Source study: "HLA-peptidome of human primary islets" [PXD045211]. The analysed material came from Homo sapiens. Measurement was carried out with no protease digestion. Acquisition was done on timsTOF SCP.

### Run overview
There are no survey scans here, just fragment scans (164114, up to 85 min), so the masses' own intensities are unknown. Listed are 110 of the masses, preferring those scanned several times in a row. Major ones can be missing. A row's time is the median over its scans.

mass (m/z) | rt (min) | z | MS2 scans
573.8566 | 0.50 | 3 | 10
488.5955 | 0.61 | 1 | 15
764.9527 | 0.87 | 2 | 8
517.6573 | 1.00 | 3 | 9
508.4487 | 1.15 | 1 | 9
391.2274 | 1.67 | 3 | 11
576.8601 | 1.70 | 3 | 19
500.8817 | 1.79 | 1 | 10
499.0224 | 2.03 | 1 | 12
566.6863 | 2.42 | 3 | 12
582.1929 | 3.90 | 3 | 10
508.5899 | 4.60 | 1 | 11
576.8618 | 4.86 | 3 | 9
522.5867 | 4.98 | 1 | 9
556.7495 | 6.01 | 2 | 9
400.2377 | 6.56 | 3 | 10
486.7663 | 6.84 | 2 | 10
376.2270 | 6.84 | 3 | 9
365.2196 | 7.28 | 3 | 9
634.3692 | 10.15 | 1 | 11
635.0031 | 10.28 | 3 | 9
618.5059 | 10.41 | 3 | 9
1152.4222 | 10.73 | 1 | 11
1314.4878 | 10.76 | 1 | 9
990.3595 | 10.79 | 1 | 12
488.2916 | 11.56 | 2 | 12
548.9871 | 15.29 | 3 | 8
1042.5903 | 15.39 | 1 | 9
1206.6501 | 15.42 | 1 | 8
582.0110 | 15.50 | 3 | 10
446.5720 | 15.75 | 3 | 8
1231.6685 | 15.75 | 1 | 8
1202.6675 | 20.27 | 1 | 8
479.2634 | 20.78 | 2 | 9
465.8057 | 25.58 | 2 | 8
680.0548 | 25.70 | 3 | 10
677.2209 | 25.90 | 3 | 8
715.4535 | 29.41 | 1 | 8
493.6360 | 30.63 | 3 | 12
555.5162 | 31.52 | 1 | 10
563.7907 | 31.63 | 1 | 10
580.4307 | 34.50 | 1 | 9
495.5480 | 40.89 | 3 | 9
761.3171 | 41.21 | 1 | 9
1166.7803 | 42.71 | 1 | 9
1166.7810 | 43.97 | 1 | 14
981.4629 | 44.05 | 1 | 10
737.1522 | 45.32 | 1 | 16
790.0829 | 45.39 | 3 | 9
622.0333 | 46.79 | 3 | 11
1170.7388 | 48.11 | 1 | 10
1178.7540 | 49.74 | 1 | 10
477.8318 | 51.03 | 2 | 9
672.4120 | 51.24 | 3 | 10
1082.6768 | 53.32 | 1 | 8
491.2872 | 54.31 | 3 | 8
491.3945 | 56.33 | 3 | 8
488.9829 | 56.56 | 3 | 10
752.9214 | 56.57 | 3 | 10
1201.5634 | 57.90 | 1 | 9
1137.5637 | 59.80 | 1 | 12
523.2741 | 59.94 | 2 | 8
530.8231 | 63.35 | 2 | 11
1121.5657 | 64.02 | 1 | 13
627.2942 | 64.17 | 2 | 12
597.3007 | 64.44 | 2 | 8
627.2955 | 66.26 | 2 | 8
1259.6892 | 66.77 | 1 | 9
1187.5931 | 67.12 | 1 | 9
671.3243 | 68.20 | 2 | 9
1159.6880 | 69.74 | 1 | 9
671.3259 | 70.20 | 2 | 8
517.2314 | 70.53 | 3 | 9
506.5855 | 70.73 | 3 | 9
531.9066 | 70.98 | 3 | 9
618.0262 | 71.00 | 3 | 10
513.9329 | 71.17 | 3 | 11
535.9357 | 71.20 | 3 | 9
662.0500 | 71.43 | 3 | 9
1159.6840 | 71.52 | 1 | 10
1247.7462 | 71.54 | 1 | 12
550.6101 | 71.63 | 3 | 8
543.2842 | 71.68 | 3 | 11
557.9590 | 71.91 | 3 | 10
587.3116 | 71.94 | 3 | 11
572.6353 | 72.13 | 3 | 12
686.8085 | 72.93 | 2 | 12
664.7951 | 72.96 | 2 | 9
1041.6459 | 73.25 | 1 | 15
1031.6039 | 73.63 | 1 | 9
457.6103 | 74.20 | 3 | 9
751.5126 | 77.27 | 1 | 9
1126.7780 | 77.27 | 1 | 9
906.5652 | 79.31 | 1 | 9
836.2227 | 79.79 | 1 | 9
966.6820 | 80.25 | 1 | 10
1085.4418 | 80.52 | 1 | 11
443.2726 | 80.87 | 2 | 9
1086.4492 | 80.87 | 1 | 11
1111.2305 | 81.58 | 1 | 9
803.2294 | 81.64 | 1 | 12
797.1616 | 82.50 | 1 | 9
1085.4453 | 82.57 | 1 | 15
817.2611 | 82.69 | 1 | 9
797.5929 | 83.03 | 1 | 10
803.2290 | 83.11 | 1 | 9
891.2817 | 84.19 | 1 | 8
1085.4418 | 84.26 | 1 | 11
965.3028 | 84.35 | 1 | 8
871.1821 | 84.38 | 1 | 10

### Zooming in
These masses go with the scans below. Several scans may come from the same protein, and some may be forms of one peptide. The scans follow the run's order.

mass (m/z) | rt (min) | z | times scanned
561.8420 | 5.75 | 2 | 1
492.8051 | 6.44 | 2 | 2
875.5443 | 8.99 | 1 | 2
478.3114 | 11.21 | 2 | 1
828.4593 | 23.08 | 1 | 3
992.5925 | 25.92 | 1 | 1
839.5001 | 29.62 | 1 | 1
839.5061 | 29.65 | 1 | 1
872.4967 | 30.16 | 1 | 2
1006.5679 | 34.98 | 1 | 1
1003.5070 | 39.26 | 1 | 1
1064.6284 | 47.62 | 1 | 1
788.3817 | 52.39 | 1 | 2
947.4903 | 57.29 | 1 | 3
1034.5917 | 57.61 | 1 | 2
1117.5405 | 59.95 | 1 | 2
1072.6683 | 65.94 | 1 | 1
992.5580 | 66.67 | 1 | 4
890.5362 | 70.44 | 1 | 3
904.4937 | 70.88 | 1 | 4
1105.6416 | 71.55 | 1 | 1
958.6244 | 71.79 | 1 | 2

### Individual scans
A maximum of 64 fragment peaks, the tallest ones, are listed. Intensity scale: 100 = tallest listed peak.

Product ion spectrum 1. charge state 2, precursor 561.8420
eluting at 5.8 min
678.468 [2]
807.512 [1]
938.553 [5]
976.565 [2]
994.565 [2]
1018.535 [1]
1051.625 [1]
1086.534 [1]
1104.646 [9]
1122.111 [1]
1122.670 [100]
Likeliest peptide: ALMEKFKKK
ID confidence: high, 90%
From: Tumor necrosis factor alpha-induced protein 8 (TNFAIP8, O95379)
Explained peaks: precursor+ (1122.670) | y7+ (938.553) | b8+ (976.565) | y5+ (678.468) | y6+ (807.512)

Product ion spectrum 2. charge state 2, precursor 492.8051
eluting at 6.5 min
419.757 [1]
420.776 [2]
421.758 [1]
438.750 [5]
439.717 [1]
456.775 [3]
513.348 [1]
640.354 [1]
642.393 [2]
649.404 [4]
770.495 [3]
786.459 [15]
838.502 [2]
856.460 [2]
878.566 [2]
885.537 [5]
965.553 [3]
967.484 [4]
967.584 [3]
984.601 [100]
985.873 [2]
Likeliest peptide: VVHKGGLFK
ID confidence: very high, 99%
From: Coiled-coil and C2 domain-containing protein 1A (CC2D1A, Q6P1N0)
Explained peaks: precursor+ (984.601) | y7+ (786.459) | y8+ (885.537) | y6+ (649.404) | b8+ (838.502) | b8++ (419.757)

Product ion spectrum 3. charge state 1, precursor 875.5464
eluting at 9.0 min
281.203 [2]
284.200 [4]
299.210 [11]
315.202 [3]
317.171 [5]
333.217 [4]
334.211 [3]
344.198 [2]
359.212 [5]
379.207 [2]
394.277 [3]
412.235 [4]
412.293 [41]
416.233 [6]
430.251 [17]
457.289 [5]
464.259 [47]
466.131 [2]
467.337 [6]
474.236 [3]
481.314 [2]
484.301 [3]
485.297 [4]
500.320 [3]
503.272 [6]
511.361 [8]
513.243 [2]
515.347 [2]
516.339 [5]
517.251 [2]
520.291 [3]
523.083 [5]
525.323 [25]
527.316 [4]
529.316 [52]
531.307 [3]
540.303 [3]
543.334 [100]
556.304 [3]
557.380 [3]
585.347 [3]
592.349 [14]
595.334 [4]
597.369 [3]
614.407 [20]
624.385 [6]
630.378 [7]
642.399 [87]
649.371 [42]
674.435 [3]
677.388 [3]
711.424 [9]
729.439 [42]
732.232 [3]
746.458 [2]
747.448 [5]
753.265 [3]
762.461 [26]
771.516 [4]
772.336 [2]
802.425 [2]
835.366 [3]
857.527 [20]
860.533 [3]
Likeliest peptide: ILGKMVSK
ID confidence: very high, 99%
From: Tumor necrosis factor alpha-induced protein 8 (TNFAIP8, O95379)
Explained peaks: b5+ (543.334) | b6+ (642.399) | y4+ (464.259) | y6+ (649.371) | b7+ (729.439) | b4+ (412.293) | y7+ (762.461) | b5-H2O+ (525.323) | a6+ (614.407) | precursor-H2O+ (857.527) | int. LGKM (430.251) | y5+ (592.349) | int. LGK (299.210) | b7-H2O+ (711.424) | int. GKMV (416.233) | b6-H2O+ (624.385) | int. GKM (317.171) | int. KMV (359.212) | y3+ (333.217) | b3+ (284.200) | b4-H2O+ (394.277) | y3-H2O+ (315.202) | a5+ (515.347)

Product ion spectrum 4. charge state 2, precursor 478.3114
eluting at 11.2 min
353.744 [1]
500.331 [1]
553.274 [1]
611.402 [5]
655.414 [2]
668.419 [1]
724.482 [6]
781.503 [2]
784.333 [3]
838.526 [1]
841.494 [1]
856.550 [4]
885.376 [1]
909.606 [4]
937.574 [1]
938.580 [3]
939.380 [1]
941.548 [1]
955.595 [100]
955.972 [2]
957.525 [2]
Likeliest peptide: RVLNKLGGV
ID confidence: high, 90%
From: Copper transport protein ATOX1 (ATOX1, O00244)
Explained peaks: precursor+ (955.595) | b6+ (724.482) | b5+ (611.402) | b7+ (781.503) | b8+ (838.526) | b6-H2O++ (353.744)

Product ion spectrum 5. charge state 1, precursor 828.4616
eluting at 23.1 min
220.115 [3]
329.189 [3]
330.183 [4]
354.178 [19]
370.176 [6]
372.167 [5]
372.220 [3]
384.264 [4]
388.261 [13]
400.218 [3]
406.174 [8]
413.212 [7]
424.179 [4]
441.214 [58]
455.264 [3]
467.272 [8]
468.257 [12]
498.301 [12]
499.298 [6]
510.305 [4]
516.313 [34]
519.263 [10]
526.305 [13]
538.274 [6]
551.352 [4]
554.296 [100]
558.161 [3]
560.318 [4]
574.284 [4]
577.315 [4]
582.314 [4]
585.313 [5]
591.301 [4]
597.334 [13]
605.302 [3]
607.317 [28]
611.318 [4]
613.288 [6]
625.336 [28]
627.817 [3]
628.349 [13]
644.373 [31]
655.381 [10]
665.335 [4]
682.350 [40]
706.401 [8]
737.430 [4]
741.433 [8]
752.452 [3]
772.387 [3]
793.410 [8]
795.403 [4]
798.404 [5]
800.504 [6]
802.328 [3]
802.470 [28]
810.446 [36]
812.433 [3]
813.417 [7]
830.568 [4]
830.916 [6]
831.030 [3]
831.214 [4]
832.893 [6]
Likeliest peptide: SPQQLAGK
ID confidence: very high, 99%
From: Hydroxymethylglutaryl-CoA synthase, cytoplasmic (HMGCS1, Q01581)
Explained peaks: b5+ (554.296) | b4+ (441.214) | b7+ (682.350) | precursor-H2O+ (810.446) | y5+ (516.313) | y6+ (644.373) | b6-H2O+ (607.317) | b6+ (625.336) | int. PQQ (354.178) | a6+ (597.334) | a5+ (526.305) | y4+ (388.261) | y7+ (741.433) | int. PQQL (467.272) | a4+ (413.212) | y5-NH3+ (499.298) | b4-NH3+ (424.179) | b7-NH3+ (665.335)

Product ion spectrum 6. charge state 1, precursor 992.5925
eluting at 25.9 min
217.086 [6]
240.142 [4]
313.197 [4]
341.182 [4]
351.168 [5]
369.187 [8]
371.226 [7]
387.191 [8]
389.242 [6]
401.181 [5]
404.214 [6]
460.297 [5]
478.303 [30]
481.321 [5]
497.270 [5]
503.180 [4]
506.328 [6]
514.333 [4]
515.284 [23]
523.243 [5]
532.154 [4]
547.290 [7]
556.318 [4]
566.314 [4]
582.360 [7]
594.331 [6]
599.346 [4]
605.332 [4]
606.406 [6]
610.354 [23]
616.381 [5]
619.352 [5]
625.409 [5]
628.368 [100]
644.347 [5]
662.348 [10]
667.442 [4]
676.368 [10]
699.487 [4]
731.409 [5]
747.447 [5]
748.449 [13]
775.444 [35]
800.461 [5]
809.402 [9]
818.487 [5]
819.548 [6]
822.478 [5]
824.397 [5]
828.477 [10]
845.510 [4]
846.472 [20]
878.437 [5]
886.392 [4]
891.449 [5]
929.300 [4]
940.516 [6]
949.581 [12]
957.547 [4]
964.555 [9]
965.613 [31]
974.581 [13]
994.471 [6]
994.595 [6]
Likeliest peptide: GLSEKIFAK
ID confidence: very high, 99%
From: Nucleolar GTP-binding protein 2 (GNL2, Q13823)
Explained peaks: b6+ (628.368) | b7+ (775.444) | y4+ (478.303) | b5+ (515.284) | b6-H2O+ (610.354) | b8+ (846.472) | precursor-H2O+ (974.581) | b8-H2O+ (828.477) | b4+ (387.191) | b4-H2O+ (369.187) | int. EKI (371.226) | y5+ (606.406) | int. SE (217.086) | y4-H2O+ (460.297) | a8+ (818.487) | b5-H2O+ (497.270) | a7+ (747.447) | y7+ (822.478)

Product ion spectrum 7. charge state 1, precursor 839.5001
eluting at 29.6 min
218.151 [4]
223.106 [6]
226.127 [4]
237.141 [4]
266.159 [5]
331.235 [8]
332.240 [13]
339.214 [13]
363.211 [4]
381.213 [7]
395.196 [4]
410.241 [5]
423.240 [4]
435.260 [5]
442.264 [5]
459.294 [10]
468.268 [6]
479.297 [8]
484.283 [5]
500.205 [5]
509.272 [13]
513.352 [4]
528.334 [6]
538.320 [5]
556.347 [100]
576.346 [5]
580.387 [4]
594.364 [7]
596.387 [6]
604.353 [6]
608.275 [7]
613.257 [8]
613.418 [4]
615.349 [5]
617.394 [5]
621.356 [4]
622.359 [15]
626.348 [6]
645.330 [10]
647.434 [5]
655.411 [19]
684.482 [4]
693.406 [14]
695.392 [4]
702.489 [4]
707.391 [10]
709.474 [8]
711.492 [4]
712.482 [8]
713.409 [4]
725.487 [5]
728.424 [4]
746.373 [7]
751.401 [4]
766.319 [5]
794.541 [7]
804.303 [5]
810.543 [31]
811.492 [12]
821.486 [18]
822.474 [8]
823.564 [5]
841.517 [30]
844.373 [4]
Likeliest peptide: PSVPQIAK
ID confidence: high, 90%
Could also be: PSPVQLKA [very low, 10%]
The evidence is split between these peptides.
From: Rap1 GTPase-activating protein 2 (RAP1GAP2, Q684P5)
Explained peaks, assuming the first: y5+ (556.347) | y6+ (655.411) | precursor-H2O+ (821.486) | b6+ (622.359) | b5+ (509.272) | y4+ (459.294) | y3+ (331.235) | precursor-NH3+ (822.474) | b4+ (381.213) | a6+ (594.364) | b6-H2O+ (604.353) | y4-NH3+ (442.264) | int. PQIA (410.241) | y2+ (218.151)

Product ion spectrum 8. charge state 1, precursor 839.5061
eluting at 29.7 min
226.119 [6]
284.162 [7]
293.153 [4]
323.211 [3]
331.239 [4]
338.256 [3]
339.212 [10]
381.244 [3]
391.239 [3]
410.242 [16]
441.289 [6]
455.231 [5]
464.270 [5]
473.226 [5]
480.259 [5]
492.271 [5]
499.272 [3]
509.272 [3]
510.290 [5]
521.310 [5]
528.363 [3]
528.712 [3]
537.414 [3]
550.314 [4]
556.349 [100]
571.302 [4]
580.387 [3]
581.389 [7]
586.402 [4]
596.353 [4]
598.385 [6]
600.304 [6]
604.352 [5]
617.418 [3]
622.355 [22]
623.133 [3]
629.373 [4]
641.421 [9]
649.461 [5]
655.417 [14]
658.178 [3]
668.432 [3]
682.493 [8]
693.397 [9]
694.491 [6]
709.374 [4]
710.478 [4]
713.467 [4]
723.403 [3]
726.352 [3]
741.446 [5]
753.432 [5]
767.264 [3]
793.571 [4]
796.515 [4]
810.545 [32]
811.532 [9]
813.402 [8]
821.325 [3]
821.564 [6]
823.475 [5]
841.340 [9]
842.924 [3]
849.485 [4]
The same precursor as scan 7 and at about the same time. The peaks in common include scan 7's b5+, b6+, y3+, y5+ and y6+.
Likeliest peptide: PSVPQIAK
ID confidence: very high, 99%
From: Rap1 GTPase-activating protein 2 (RAP1GAP2, Q684P5)
Explained peaks: y5+ (556.349) | b6+ (622.355) | int. PQIA (410.242) | y6+ (655.417) | b7+ (693.397) | b3+ (284.162) | y4-H2O+ (441.289) | b6-H2O+ (604.352) | y3+ (331.239) | b5+ (509.272)

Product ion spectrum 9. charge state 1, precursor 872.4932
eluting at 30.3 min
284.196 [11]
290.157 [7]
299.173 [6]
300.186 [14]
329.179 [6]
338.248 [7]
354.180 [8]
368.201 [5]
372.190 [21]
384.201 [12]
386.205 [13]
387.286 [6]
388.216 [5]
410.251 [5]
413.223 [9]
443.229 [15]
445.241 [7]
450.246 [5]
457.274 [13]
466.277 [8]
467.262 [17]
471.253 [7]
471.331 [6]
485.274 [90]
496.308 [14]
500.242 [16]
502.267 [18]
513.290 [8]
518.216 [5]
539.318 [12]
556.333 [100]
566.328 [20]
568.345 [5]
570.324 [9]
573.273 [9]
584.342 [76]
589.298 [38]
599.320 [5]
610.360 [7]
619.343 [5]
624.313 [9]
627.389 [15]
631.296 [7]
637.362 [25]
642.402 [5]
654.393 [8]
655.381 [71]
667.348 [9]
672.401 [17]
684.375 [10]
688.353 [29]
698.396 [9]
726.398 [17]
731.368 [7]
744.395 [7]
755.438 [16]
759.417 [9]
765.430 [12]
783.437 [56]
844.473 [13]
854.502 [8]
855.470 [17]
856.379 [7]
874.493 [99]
Likeliest peptide: ALVSGGVAQA
ID confidence: very high, 99%
From: E3 ubiquitin-protein ligase COP1 (COP1, Q8NHY2)
Explained peaks: b6+ (485.274) | b7+ (584.342) | b8+ (655.381) | b9+ (783.437) | y7+ (589.298) | y8+ (688.353) | b8-H2O+ (637.362) | b7-H2O+ (566.328) | y6+ (502.267) | b6-H2O+ (467.262) | precursor-NH3+ (855.470) | a9+ (755.438) | a8+ (627.389) | a6+ (457.274) | b9-H2O+ (765.430) | b3+ (284.196) | y5+ (445.241) | int. VAQ (299.173) | y4+ (388.216) | b5-H2O+ (410.251)

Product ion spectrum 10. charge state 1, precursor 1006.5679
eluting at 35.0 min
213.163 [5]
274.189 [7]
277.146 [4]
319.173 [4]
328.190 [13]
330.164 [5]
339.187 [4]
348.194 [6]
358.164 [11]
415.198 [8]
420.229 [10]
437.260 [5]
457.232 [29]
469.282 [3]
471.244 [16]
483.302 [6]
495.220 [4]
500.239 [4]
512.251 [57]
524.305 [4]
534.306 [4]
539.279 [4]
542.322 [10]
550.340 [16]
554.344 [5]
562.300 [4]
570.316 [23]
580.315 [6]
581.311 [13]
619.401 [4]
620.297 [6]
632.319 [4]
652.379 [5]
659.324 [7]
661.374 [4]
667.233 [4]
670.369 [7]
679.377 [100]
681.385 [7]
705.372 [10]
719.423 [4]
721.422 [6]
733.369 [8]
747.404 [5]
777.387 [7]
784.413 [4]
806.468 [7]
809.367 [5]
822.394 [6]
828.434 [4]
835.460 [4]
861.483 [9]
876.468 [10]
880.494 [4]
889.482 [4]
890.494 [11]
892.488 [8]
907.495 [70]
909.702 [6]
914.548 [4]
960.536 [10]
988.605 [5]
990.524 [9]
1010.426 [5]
Likeliest peptide: VLDELYRV
ID confidence: high, 90%
Could also be: VIDEIYRV [very low, 10%]
Mass alone cannot separate the I and L versions.
From: Tumor necrosis factor alpha-induced protein 8 (TNFAIP8, O95379) (or a close relative)
Explained peaks, assuming the first: y5+ (679.377) | y7+ (907.495) | b4+ (457.232) | b5+ (570.316) | int. LDEL (471.244) | y4+ (550.340) | b3+ (328.190) | int. LDE (358.164) | a5+ (542.322) | a7+ (861.483) | b6+ (733.369) | y6-NH3+ (777.387) | y2+ (274.189) | b2+ (213.163) | y3+ (437.260) | b7+ (889.482) | int. ELYR (562.300) | y5-H2O+ (661.374)

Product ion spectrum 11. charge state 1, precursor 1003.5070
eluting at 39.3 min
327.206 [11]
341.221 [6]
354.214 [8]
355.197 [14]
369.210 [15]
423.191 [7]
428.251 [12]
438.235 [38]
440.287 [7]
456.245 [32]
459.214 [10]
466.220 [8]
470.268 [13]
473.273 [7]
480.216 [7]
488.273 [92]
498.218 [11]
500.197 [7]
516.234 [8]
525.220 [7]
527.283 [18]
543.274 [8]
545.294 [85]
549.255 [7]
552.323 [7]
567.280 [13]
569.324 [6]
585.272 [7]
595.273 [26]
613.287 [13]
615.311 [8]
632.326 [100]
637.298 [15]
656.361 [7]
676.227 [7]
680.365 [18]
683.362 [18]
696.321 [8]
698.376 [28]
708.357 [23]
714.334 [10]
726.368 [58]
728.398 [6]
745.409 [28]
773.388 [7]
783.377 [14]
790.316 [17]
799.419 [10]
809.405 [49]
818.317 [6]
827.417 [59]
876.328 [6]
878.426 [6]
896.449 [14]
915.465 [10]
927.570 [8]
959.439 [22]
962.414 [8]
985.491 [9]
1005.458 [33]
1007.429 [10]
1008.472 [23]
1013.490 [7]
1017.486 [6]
Likeliest peptide: EEISGPLTSA
ID confidence: very high, 99%
From: Flotillin-1 (FLOT1, O75955)
Explained peaks: y7+ (632.326) | y5+ (488.273) | y6+ (545.294) | b8+ (827.417) | b7+ (726.368) | b8-H2O+ (809.405) | a7+ (698.376) | y8+ (745.409) | b6-H2O+ (595.273) | b7-H2O+ (708.357) | y6-H2O+ (527.283) | int. GPLT (369.210) | int. ISGP (355.197) | b6+ (613.287) | b5-H2O+ (498.218) | a8+ (799.419) | b4+ (459.214) | precursor-H2O+ (985.491) | b5+ (516.234)

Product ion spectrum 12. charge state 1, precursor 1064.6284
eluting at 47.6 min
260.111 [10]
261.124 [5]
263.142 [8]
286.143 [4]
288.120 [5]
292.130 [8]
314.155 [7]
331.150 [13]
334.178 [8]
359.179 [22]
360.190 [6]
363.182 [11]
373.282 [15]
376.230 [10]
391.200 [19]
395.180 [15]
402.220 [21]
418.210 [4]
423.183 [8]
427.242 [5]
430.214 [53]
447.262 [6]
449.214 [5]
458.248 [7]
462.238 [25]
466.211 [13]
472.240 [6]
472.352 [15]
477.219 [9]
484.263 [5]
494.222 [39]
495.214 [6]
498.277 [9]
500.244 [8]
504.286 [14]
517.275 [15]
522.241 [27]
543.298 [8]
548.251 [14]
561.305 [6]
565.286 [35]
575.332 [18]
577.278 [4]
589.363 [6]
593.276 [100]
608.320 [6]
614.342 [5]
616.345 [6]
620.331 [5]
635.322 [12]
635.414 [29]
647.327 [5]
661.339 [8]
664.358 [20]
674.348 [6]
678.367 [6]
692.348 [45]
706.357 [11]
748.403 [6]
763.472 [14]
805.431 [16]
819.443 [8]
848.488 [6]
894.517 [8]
Likeliest peptide: AVMGAYVLLK
ID confidence: very high, 99%
From: Signal peptidase complex catalytic subunit SEC11C (SEC11C, Q9BY50)
Explained peaks: b6+ (593.276) | b5+ (430.214) | b7+ (692.348) | a6+ (565.286) | y5+ (635.414) | b4+ (359.179) | a5+ (402.220) | a7+ (664.358) | int. GAYV (391.200) | b8+ (805.431) | y4+ (472.352) | y3+ (373.282) | y7+ (763.472) | int. MGA (260.111) | int. YVL (376.230) | y8+ (894.517) | int. AYV (334.178) | int. GAY (292.130) | int. AYVL (447.262)

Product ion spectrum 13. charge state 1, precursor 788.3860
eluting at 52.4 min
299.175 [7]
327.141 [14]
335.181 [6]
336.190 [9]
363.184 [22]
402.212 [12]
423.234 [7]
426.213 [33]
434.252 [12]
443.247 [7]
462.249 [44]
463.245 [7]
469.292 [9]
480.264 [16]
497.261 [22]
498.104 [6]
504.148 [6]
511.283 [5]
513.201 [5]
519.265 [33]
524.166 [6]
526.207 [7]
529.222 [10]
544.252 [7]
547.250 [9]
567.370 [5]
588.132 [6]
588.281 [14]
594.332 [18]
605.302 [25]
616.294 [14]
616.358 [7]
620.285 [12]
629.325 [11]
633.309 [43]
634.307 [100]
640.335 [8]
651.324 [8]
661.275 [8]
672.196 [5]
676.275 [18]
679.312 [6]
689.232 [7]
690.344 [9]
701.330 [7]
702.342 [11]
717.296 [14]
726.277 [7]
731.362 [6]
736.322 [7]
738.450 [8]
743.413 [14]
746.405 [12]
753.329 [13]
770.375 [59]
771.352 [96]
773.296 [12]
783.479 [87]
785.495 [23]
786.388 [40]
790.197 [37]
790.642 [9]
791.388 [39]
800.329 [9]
Likeliest peptide: GPHAVGNH
ID confidence: very high, 99%
From: Galanin peptides (GAL, P22466)
Explained peaks: y6+ (634.307) | precursor-NH3+ (771.352) | precursor-H2O+ (770.375) | b5+ (462.249) | b7+ (633.309) | y4+ (426.213) | b6+ (519.265) | y5+ (497.261) | b4+ (363.184) | y3+ (327.141) | b7-NH3+ (616.294) | a5+ (434.252) | b5+ isotope (463.245) | y7+ (731.362) | a4+ (335.181)

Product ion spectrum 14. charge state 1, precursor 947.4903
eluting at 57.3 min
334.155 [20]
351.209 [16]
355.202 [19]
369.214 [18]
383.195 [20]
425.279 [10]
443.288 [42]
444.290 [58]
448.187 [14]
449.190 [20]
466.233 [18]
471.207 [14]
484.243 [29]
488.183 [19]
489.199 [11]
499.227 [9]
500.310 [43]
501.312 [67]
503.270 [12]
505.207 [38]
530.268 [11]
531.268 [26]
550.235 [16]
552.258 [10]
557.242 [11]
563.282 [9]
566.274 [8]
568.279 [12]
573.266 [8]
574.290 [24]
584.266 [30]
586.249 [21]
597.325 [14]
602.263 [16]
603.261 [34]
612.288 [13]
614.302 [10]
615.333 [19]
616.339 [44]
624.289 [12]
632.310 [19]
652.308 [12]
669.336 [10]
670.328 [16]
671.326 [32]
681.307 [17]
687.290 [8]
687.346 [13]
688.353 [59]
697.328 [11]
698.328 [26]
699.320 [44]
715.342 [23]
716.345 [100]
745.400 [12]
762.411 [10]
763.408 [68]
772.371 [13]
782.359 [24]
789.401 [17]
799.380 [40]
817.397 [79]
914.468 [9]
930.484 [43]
Likeliest peptide: NAFDGPITI
ID confidence: very high, 99%
From: CD44 antigen (CD44, P16070)
Explained peaks: precursor-NH3+ (930.484) | y5+ (500.310) | y4+ (443.288) | b8-NH3+ (799.380) | b5+ (505.207) | b7-NH3+ (698.328) | b7+ (715.342) | int. DGPI (383.195) | b5-NH3+ (488.183) | y6+ (615.333) | int. GPIT (369.214) | b6+ (602.263) | b4+ (448.187) | y6-H2O+ (597.325) | a7+ (687.346) | b7-H2O+ (697.328) | y7+ (762.411) | y4-H2O+ (425.279)

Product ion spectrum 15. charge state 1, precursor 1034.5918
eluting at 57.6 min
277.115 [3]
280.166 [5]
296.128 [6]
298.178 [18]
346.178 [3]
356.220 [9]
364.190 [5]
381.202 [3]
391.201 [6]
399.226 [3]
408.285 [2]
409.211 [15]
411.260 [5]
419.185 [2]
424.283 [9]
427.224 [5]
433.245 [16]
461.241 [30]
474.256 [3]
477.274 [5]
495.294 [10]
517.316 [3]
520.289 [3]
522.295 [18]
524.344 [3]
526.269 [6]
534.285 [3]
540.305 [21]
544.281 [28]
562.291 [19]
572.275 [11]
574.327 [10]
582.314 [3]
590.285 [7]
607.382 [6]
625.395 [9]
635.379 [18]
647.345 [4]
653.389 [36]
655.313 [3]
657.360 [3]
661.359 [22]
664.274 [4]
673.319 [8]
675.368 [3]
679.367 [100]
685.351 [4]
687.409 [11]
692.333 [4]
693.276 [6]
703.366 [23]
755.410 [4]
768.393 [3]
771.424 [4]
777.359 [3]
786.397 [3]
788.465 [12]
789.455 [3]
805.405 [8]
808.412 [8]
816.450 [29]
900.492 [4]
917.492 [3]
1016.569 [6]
Likeliest peptide: ILEPSLYTV
ID confidence: very high, 99%
From: Coatomer subunit zeta-1 (COPZ1, P61923)
Explained peaks: y6+ (679.367) | b6+ (653.389) | int. PSLY (461.241) | b7+ (816.450) | y6-H2O+ (661.359) | b5+ (540.305) | int. PSLYT (562.291) | b5-H2O+ (522.295) | b6-H2O+ (635.379) | int. PSL (298.178) | a7+ (788.465) | a6+ (625.395) | b3+ (356.220) | y7+ (808.412) | precursor-H2O+ (1016.569) | y4-H2O+ (477.274) | int. LEPS (427.224) | y3-H2O+ (364.190) | int. PSL-H2O (280.166) | a7+ isotope (789.455) | y5+ (582.314) | b8+ (917.492)

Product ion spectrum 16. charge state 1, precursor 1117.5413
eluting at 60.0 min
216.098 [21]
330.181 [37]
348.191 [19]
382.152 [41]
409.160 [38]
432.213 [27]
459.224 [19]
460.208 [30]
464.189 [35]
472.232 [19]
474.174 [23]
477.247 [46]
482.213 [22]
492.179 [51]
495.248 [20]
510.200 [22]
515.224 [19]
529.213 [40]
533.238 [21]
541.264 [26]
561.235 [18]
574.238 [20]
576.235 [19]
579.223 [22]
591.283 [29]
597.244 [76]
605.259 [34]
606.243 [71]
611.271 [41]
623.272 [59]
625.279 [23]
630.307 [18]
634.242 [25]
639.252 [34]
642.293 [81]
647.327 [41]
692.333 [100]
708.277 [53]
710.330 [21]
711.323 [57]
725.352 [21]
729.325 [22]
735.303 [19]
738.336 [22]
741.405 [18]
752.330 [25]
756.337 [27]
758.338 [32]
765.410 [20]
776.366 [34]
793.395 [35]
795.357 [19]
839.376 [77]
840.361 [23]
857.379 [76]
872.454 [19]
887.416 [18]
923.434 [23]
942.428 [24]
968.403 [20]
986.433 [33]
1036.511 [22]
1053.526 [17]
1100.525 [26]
Likeliest peptide: FLSFM[Oxidation]NTEL
ID confidence: high, 95%
From: Protein S100-A11 (S100A11, P31949)
Explained peaks: b6-CH4SO+ (692.333) | b5+ (642.293) | b7-H2O+ (839.376) | b7+ (857.379) | y5-NH3+ (606.243) | y5+ (623.272) | int. M[Oxidation]NTE (492.179) | b4-H2O+ (477.247) | int. FM[Oxidation]N (409.160) | b7-CH4SO+ (793.395) | y5-H2O+ (605.259) | b8+ (986.433) | b6+ (756.337) | precursor-NH3+ (1100.525) | y6-H2O+ (752.330) | b7-NH3+ (840.361) | int. FM[Oxidation]NT (510.200) | b6-H2O+ (738.336) | b4+ (495.248) | b8-H2O+ (968.403) | b3+ (348.191) | precursor-CH4SO+ (1053.526)

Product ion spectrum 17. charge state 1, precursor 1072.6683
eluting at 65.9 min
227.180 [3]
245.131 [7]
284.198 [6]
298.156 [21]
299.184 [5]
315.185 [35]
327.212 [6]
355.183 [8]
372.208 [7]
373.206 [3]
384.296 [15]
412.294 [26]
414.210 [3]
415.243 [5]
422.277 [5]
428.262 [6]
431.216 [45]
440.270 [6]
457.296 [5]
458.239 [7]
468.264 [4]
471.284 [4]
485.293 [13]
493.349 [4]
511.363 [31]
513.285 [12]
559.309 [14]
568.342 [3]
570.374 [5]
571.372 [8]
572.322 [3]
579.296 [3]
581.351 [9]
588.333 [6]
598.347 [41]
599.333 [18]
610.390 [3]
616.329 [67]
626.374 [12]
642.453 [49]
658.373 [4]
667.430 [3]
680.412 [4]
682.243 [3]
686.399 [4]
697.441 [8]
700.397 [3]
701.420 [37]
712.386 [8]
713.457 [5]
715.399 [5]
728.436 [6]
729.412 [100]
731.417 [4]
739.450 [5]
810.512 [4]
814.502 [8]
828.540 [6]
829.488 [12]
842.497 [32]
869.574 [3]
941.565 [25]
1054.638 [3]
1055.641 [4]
Likeliest peptide: MIWKGLIVL
ID confidence: very high, 99%
From: Signal peptidase complex catalytic subunit SEC11C (SEC11C, Q9BY50)
Explained peaks: b6+ (729.412) | b5+ (616.329) | y6+ (642.453) | b3+ (431.216) | a6+ (701.420) | int. WK (315.185) | b7+ (842.497) | int. KGLI (412.294) | b8+ (941.565) | b4+ (559.309) | int. IWKG (485.293) | b6-NH3+ (712.386) | a7+ (814.502) | int. WKG (372.208) | b2+ (245.131) | int. GLI (284.198) | int. IWK (428.262) | a5+ (588.333) | y7+ (828.540) | precursor-NH3+ (1055.641) | precursor-H2O+ (1054.638) | int. WKG isotope (373.206) | int. LI (227.180)

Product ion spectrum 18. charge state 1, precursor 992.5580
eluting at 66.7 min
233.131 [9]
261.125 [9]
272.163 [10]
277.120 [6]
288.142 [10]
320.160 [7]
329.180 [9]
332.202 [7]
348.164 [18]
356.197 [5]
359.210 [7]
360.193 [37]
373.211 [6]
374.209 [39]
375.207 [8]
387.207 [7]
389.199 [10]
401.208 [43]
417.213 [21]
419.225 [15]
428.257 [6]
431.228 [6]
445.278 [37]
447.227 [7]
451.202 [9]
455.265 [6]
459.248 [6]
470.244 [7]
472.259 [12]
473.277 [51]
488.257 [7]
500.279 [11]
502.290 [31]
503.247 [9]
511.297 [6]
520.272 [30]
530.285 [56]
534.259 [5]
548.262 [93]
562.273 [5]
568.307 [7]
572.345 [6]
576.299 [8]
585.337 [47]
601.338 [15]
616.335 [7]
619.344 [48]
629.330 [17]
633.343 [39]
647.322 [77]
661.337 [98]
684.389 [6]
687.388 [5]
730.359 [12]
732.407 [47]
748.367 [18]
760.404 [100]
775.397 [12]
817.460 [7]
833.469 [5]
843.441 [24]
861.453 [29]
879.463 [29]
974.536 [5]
Likeliest peptide: LPYVGMVTI
ID confidence: high, 95%
From: Signal peptidase complex catalytic subunit SEC11C (SEC11C, Q9BY50)
Explained peaks: b7+ (760.404) | b6+ (661.337) | int. PYVGMV (647.322) | b5+ (530.285) | b4+ (473.277) | y6+ (619.344) | a7+ (732.407) | b3+ (374.209) | a6+ (633.343) | a4+ (445.278) | int. PYV (360.193) | y5+ (520.272) | y8+ (879.463) | b8+ (861.453) | b8-H2O+ (843.441) | int. PYVG (417.213) | y6-H2O+ (601.338) | int. VGM (288.142) | int. YVGM (451.202) | b3+ isotope (375.207) | int. VGMV (387.207) | int. YVG (320.160) | b4-H2O+ (455.265) | a8+ (833.469) | precursor-H2O+ (974.536)

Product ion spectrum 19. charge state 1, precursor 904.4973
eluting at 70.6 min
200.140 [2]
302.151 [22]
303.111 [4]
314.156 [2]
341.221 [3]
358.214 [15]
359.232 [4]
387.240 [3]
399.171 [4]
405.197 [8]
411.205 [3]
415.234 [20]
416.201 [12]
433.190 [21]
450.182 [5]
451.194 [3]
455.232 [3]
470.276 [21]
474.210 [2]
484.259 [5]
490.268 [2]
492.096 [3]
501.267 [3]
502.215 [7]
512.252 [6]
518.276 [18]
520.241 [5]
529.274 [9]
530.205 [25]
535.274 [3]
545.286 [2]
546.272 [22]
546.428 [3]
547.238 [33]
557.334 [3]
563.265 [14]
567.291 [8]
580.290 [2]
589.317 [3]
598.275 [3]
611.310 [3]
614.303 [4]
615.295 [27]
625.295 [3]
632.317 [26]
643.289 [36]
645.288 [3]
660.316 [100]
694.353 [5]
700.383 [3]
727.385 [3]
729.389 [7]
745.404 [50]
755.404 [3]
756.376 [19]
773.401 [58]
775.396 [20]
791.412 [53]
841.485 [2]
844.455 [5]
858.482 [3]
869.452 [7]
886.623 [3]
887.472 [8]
Likeliest peptide: LPFGMNII
ID confidence: very high, 98%
From: Solute carrier family 23 member 2 (SLC23A2, Q9UGH3)
Explained peaks: b6+ (660.316) | b7+ (773.401) | y7+ (791.412) | a7+ (745.404) | b6-NH3+ (643.289) | int. PFGMN (547.238) | a6+ (632.317) | b5+ (546.272) | int. PFG (302.151) | int. PFGM (433.190) | b4+ (415.234) | b7-NH3+ (756.376) | a5+ (518.276) | b3+ (358.214) | int. GMNI (416.201) | precursor-NH3+ (887.472) | int. FGMN (450.182) | y6+ (694.353) | y3+ (359.232) | int. GMN (303.111) | y3-H2O+ (341.221) | a4+ (387.240) | y4+ (490.268)

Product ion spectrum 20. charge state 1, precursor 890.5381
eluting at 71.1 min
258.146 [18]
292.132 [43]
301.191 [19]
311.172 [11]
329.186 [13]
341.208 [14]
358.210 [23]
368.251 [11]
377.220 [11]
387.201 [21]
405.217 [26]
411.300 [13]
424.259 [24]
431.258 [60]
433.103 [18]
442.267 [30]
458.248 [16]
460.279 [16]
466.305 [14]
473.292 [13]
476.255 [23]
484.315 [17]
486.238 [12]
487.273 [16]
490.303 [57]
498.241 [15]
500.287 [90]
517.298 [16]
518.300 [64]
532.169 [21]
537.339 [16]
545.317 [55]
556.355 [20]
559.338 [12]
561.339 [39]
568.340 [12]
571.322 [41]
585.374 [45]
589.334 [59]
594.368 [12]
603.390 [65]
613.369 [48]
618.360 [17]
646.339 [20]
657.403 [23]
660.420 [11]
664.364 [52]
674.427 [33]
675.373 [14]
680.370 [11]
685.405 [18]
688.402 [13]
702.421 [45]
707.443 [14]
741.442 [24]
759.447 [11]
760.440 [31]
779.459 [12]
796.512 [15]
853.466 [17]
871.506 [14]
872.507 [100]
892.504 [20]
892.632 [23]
Likeliest peptide: LLFGSLAGL
ID confidence: very high, 98%
From: Transmembrane protein 14B (TMEM14B, Q9NUH8) (or a close relative)
Explained peaks: precursor-H2O+ (872.507) | b5-H2O+ (500.287) | b5+ (518.300) | b4+ (431.258) | a5+ (490.303) | y7+ (664.364) | b6-H2O+ (613.369) | b7+ (702.421) | int. FGS (292.132) | a7+ (674.427) | y5-H2O+ (442.267) | int. LFGS (405.217) | b8-H2O+ (741.442) | int. GSL (258.146) | y6+ (517.298) | y5+ (460.279) | int. GSLA (329.186) | b8+ (759.447)

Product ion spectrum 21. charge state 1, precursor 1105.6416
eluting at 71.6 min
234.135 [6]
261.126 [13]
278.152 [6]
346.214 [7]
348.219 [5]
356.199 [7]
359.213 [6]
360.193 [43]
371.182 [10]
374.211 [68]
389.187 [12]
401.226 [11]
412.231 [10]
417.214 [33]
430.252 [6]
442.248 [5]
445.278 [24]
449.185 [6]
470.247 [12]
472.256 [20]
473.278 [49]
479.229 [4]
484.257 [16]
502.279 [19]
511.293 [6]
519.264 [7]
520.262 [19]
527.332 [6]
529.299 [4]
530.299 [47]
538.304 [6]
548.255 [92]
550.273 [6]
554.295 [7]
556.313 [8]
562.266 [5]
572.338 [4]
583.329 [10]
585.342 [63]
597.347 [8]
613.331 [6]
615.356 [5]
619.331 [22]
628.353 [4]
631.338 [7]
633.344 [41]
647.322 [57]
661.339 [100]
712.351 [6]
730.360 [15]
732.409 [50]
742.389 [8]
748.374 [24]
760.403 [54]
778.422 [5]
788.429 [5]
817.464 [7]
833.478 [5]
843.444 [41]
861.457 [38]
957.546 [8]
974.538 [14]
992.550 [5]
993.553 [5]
Compared with scan 18, the neutral mass is about 113.08 Da heavier. The peaks in common include that scan's b3+, b4+, b6+, b7+ and b8+. Shifted by that mass: that scan's y8+ to 992.550 (y9+ here).
Likeliest peptide: LPYVGMVTII
ID confidence: very high, 99%
From: Signal peptidase complex catalytic subunit SEC11C (SEC11C, Q9BY50)
Explained peaks: b6+ (661.339) | int. PYVGM (548.255) | b3+ (374.211) | int. PYVGMV (647.322) | b7+ (760.403) | a7+ (732.409) | b4+ (473.278) | b5+ (530.299) | int. PYV (360.193) | b8-H2O+ (843.444) | a6+ (633.344) | b8+ (861.457) | int. PYVG (417.214) | a4+ (445.278) | b9+ (974.538) | int. PY (261.126) | int. GMVT (389.187) | b7-H2O+ (742.389) | a3+ (346.214) | y9+ isotope (993.553) | y9+ (992.550) | y6-H2O+ (615.356)

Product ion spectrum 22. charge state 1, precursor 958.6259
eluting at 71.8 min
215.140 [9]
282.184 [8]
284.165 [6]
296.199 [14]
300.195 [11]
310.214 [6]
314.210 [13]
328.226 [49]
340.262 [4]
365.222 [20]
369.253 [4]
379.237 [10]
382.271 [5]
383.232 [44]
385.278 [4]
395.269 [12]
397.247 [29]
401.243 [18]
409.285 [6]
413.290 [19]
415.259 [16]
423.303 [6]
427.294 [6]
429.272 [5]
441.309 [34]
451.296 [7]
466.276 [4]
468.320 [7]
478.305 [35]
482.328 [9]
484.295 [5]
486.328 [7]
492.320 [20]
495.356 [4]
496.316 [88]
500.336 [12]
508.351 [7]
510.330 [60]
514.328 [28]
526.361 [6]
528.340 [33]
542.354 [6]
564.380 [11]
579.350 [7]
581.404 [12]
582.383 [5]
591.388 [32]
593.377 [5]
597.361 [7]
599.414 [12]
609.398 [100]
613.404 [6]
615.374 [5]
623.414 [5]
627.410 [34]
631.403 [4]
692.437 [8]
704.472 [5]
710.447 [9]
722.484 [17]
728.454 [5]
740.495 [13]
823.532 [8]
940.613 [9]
Likeliest peptide: TLILSVLTV
ID confidence: moderate, 80%
Could also be: TILLSVISL [very low, 15%]
The evidence is split between these peptides.
From: Translocating chain-associated membrane protein 1 (TRAM1, Q15629), if the peptide is right
Explained peaks, assuming the first: b6-H2O+ (609.398) | b5-H2O+ (510.330) | b3+ (328.226) | b4+ (441.309) | b6+ (627.410) | b5+ (528.340) | int. SVLT (401.243) | b7-H2O+ (722.484) | b7+ (740.495) | y3-H2O+ (314.210) | a6+ (599.414) | int. LSV (300.195) | b2+ (215.140) | precursor-H2O+ (940.613) | b8-H2O+ (823.532) | int. LSV-H2O (282.184) | b4-H2O+ (423.303) | int. LILS (427.294) | int. LIL (340.262) | y6+ (631.403)

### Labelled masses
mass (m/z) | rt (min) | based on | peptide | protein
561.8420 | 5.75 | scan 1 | ALMEKFKKK | TNFAIP8
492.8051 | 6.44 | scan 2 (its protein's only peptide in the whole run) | VVHKGGLFK | CC2D1A (rests on one peptide)
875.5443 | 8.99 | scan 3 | ILGKMVSK | TNFAIP8
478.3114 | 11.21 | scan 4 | RVLNKLGGV | ATOX1
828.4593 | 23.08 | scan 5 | SPQQLAGK | HMGCS1
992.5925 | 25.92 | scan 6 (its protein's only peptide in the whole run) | GLSEKIFAK | GNL2 (rests on one peptide)
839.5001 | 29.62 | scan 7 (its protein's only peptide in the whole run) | PSVPQIAK | RAP1GAP2 (rests on one peptide)
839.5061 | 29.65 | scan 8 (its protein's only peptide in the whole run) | PSVPQIAK | RAP1GAP2 (rests on one peptide)
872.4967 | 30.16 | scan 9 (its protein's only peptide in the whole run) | ALVSGGVAQA | COP1 (rests on one peptide)
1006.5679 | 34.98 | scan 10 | VLDELYRV | TNFAIP8 (or a close relative)
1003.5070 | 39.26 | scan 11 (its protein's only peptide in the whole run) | EEISGPLTSA | FLOT1 (rests on one peptide)
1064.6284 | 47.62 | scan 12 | AVMGAYVLLK | SEC11C
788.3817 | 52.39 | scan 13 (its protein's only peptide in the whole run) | GPHAVGNH | GAL (rests on one peptide)
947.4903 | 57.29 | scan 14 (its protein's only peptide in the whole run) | NAFDGPITI | CD44 (rests on one peptide)
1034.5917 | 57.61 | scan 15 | ILEPSLYTV | COPZ1
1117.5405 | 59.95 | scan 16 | FLSFM[Oxidation]NTEL | S100A11
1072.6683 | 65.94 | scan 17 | MIWKGLIVL | SEC11C
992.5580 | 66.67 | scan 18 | LPYVGMVTI | SEC11C
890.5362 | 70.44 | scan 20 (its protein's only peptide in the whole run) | LLFGSLAGL | TMEM14B (or a close relative) (rests on one peptide)
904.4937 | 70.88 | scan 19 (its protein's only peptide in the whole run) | LPFGMNII | SLC23A2 (rests on one peptide)
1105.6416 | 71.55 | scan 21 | LPYVGMVTII | SEC11C
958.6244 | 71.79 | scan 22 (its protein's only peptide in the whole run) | TLILSVLTV (uncertain) | TRAM1, if the peptide is right (rests on one peptide)

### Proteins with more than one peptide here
- Scans 1, 3 and 10: 3 peptides of Tumor necrosis factor alpha-induced protein 8 (TNFAIP8, O95379). These scans cover residues 29-36, 50-57 and 97-105 of its 198 residues. 1 of the peptides could also come from a close relative.
- Scans 12, 17, 18 and 21: 4 peptides of Signal peptidase complex catalytic subunit SEC11C (SEC11C, Q9BY50). These scans cover residues 46-54, 158-167 and 180-189 of its 192 residues.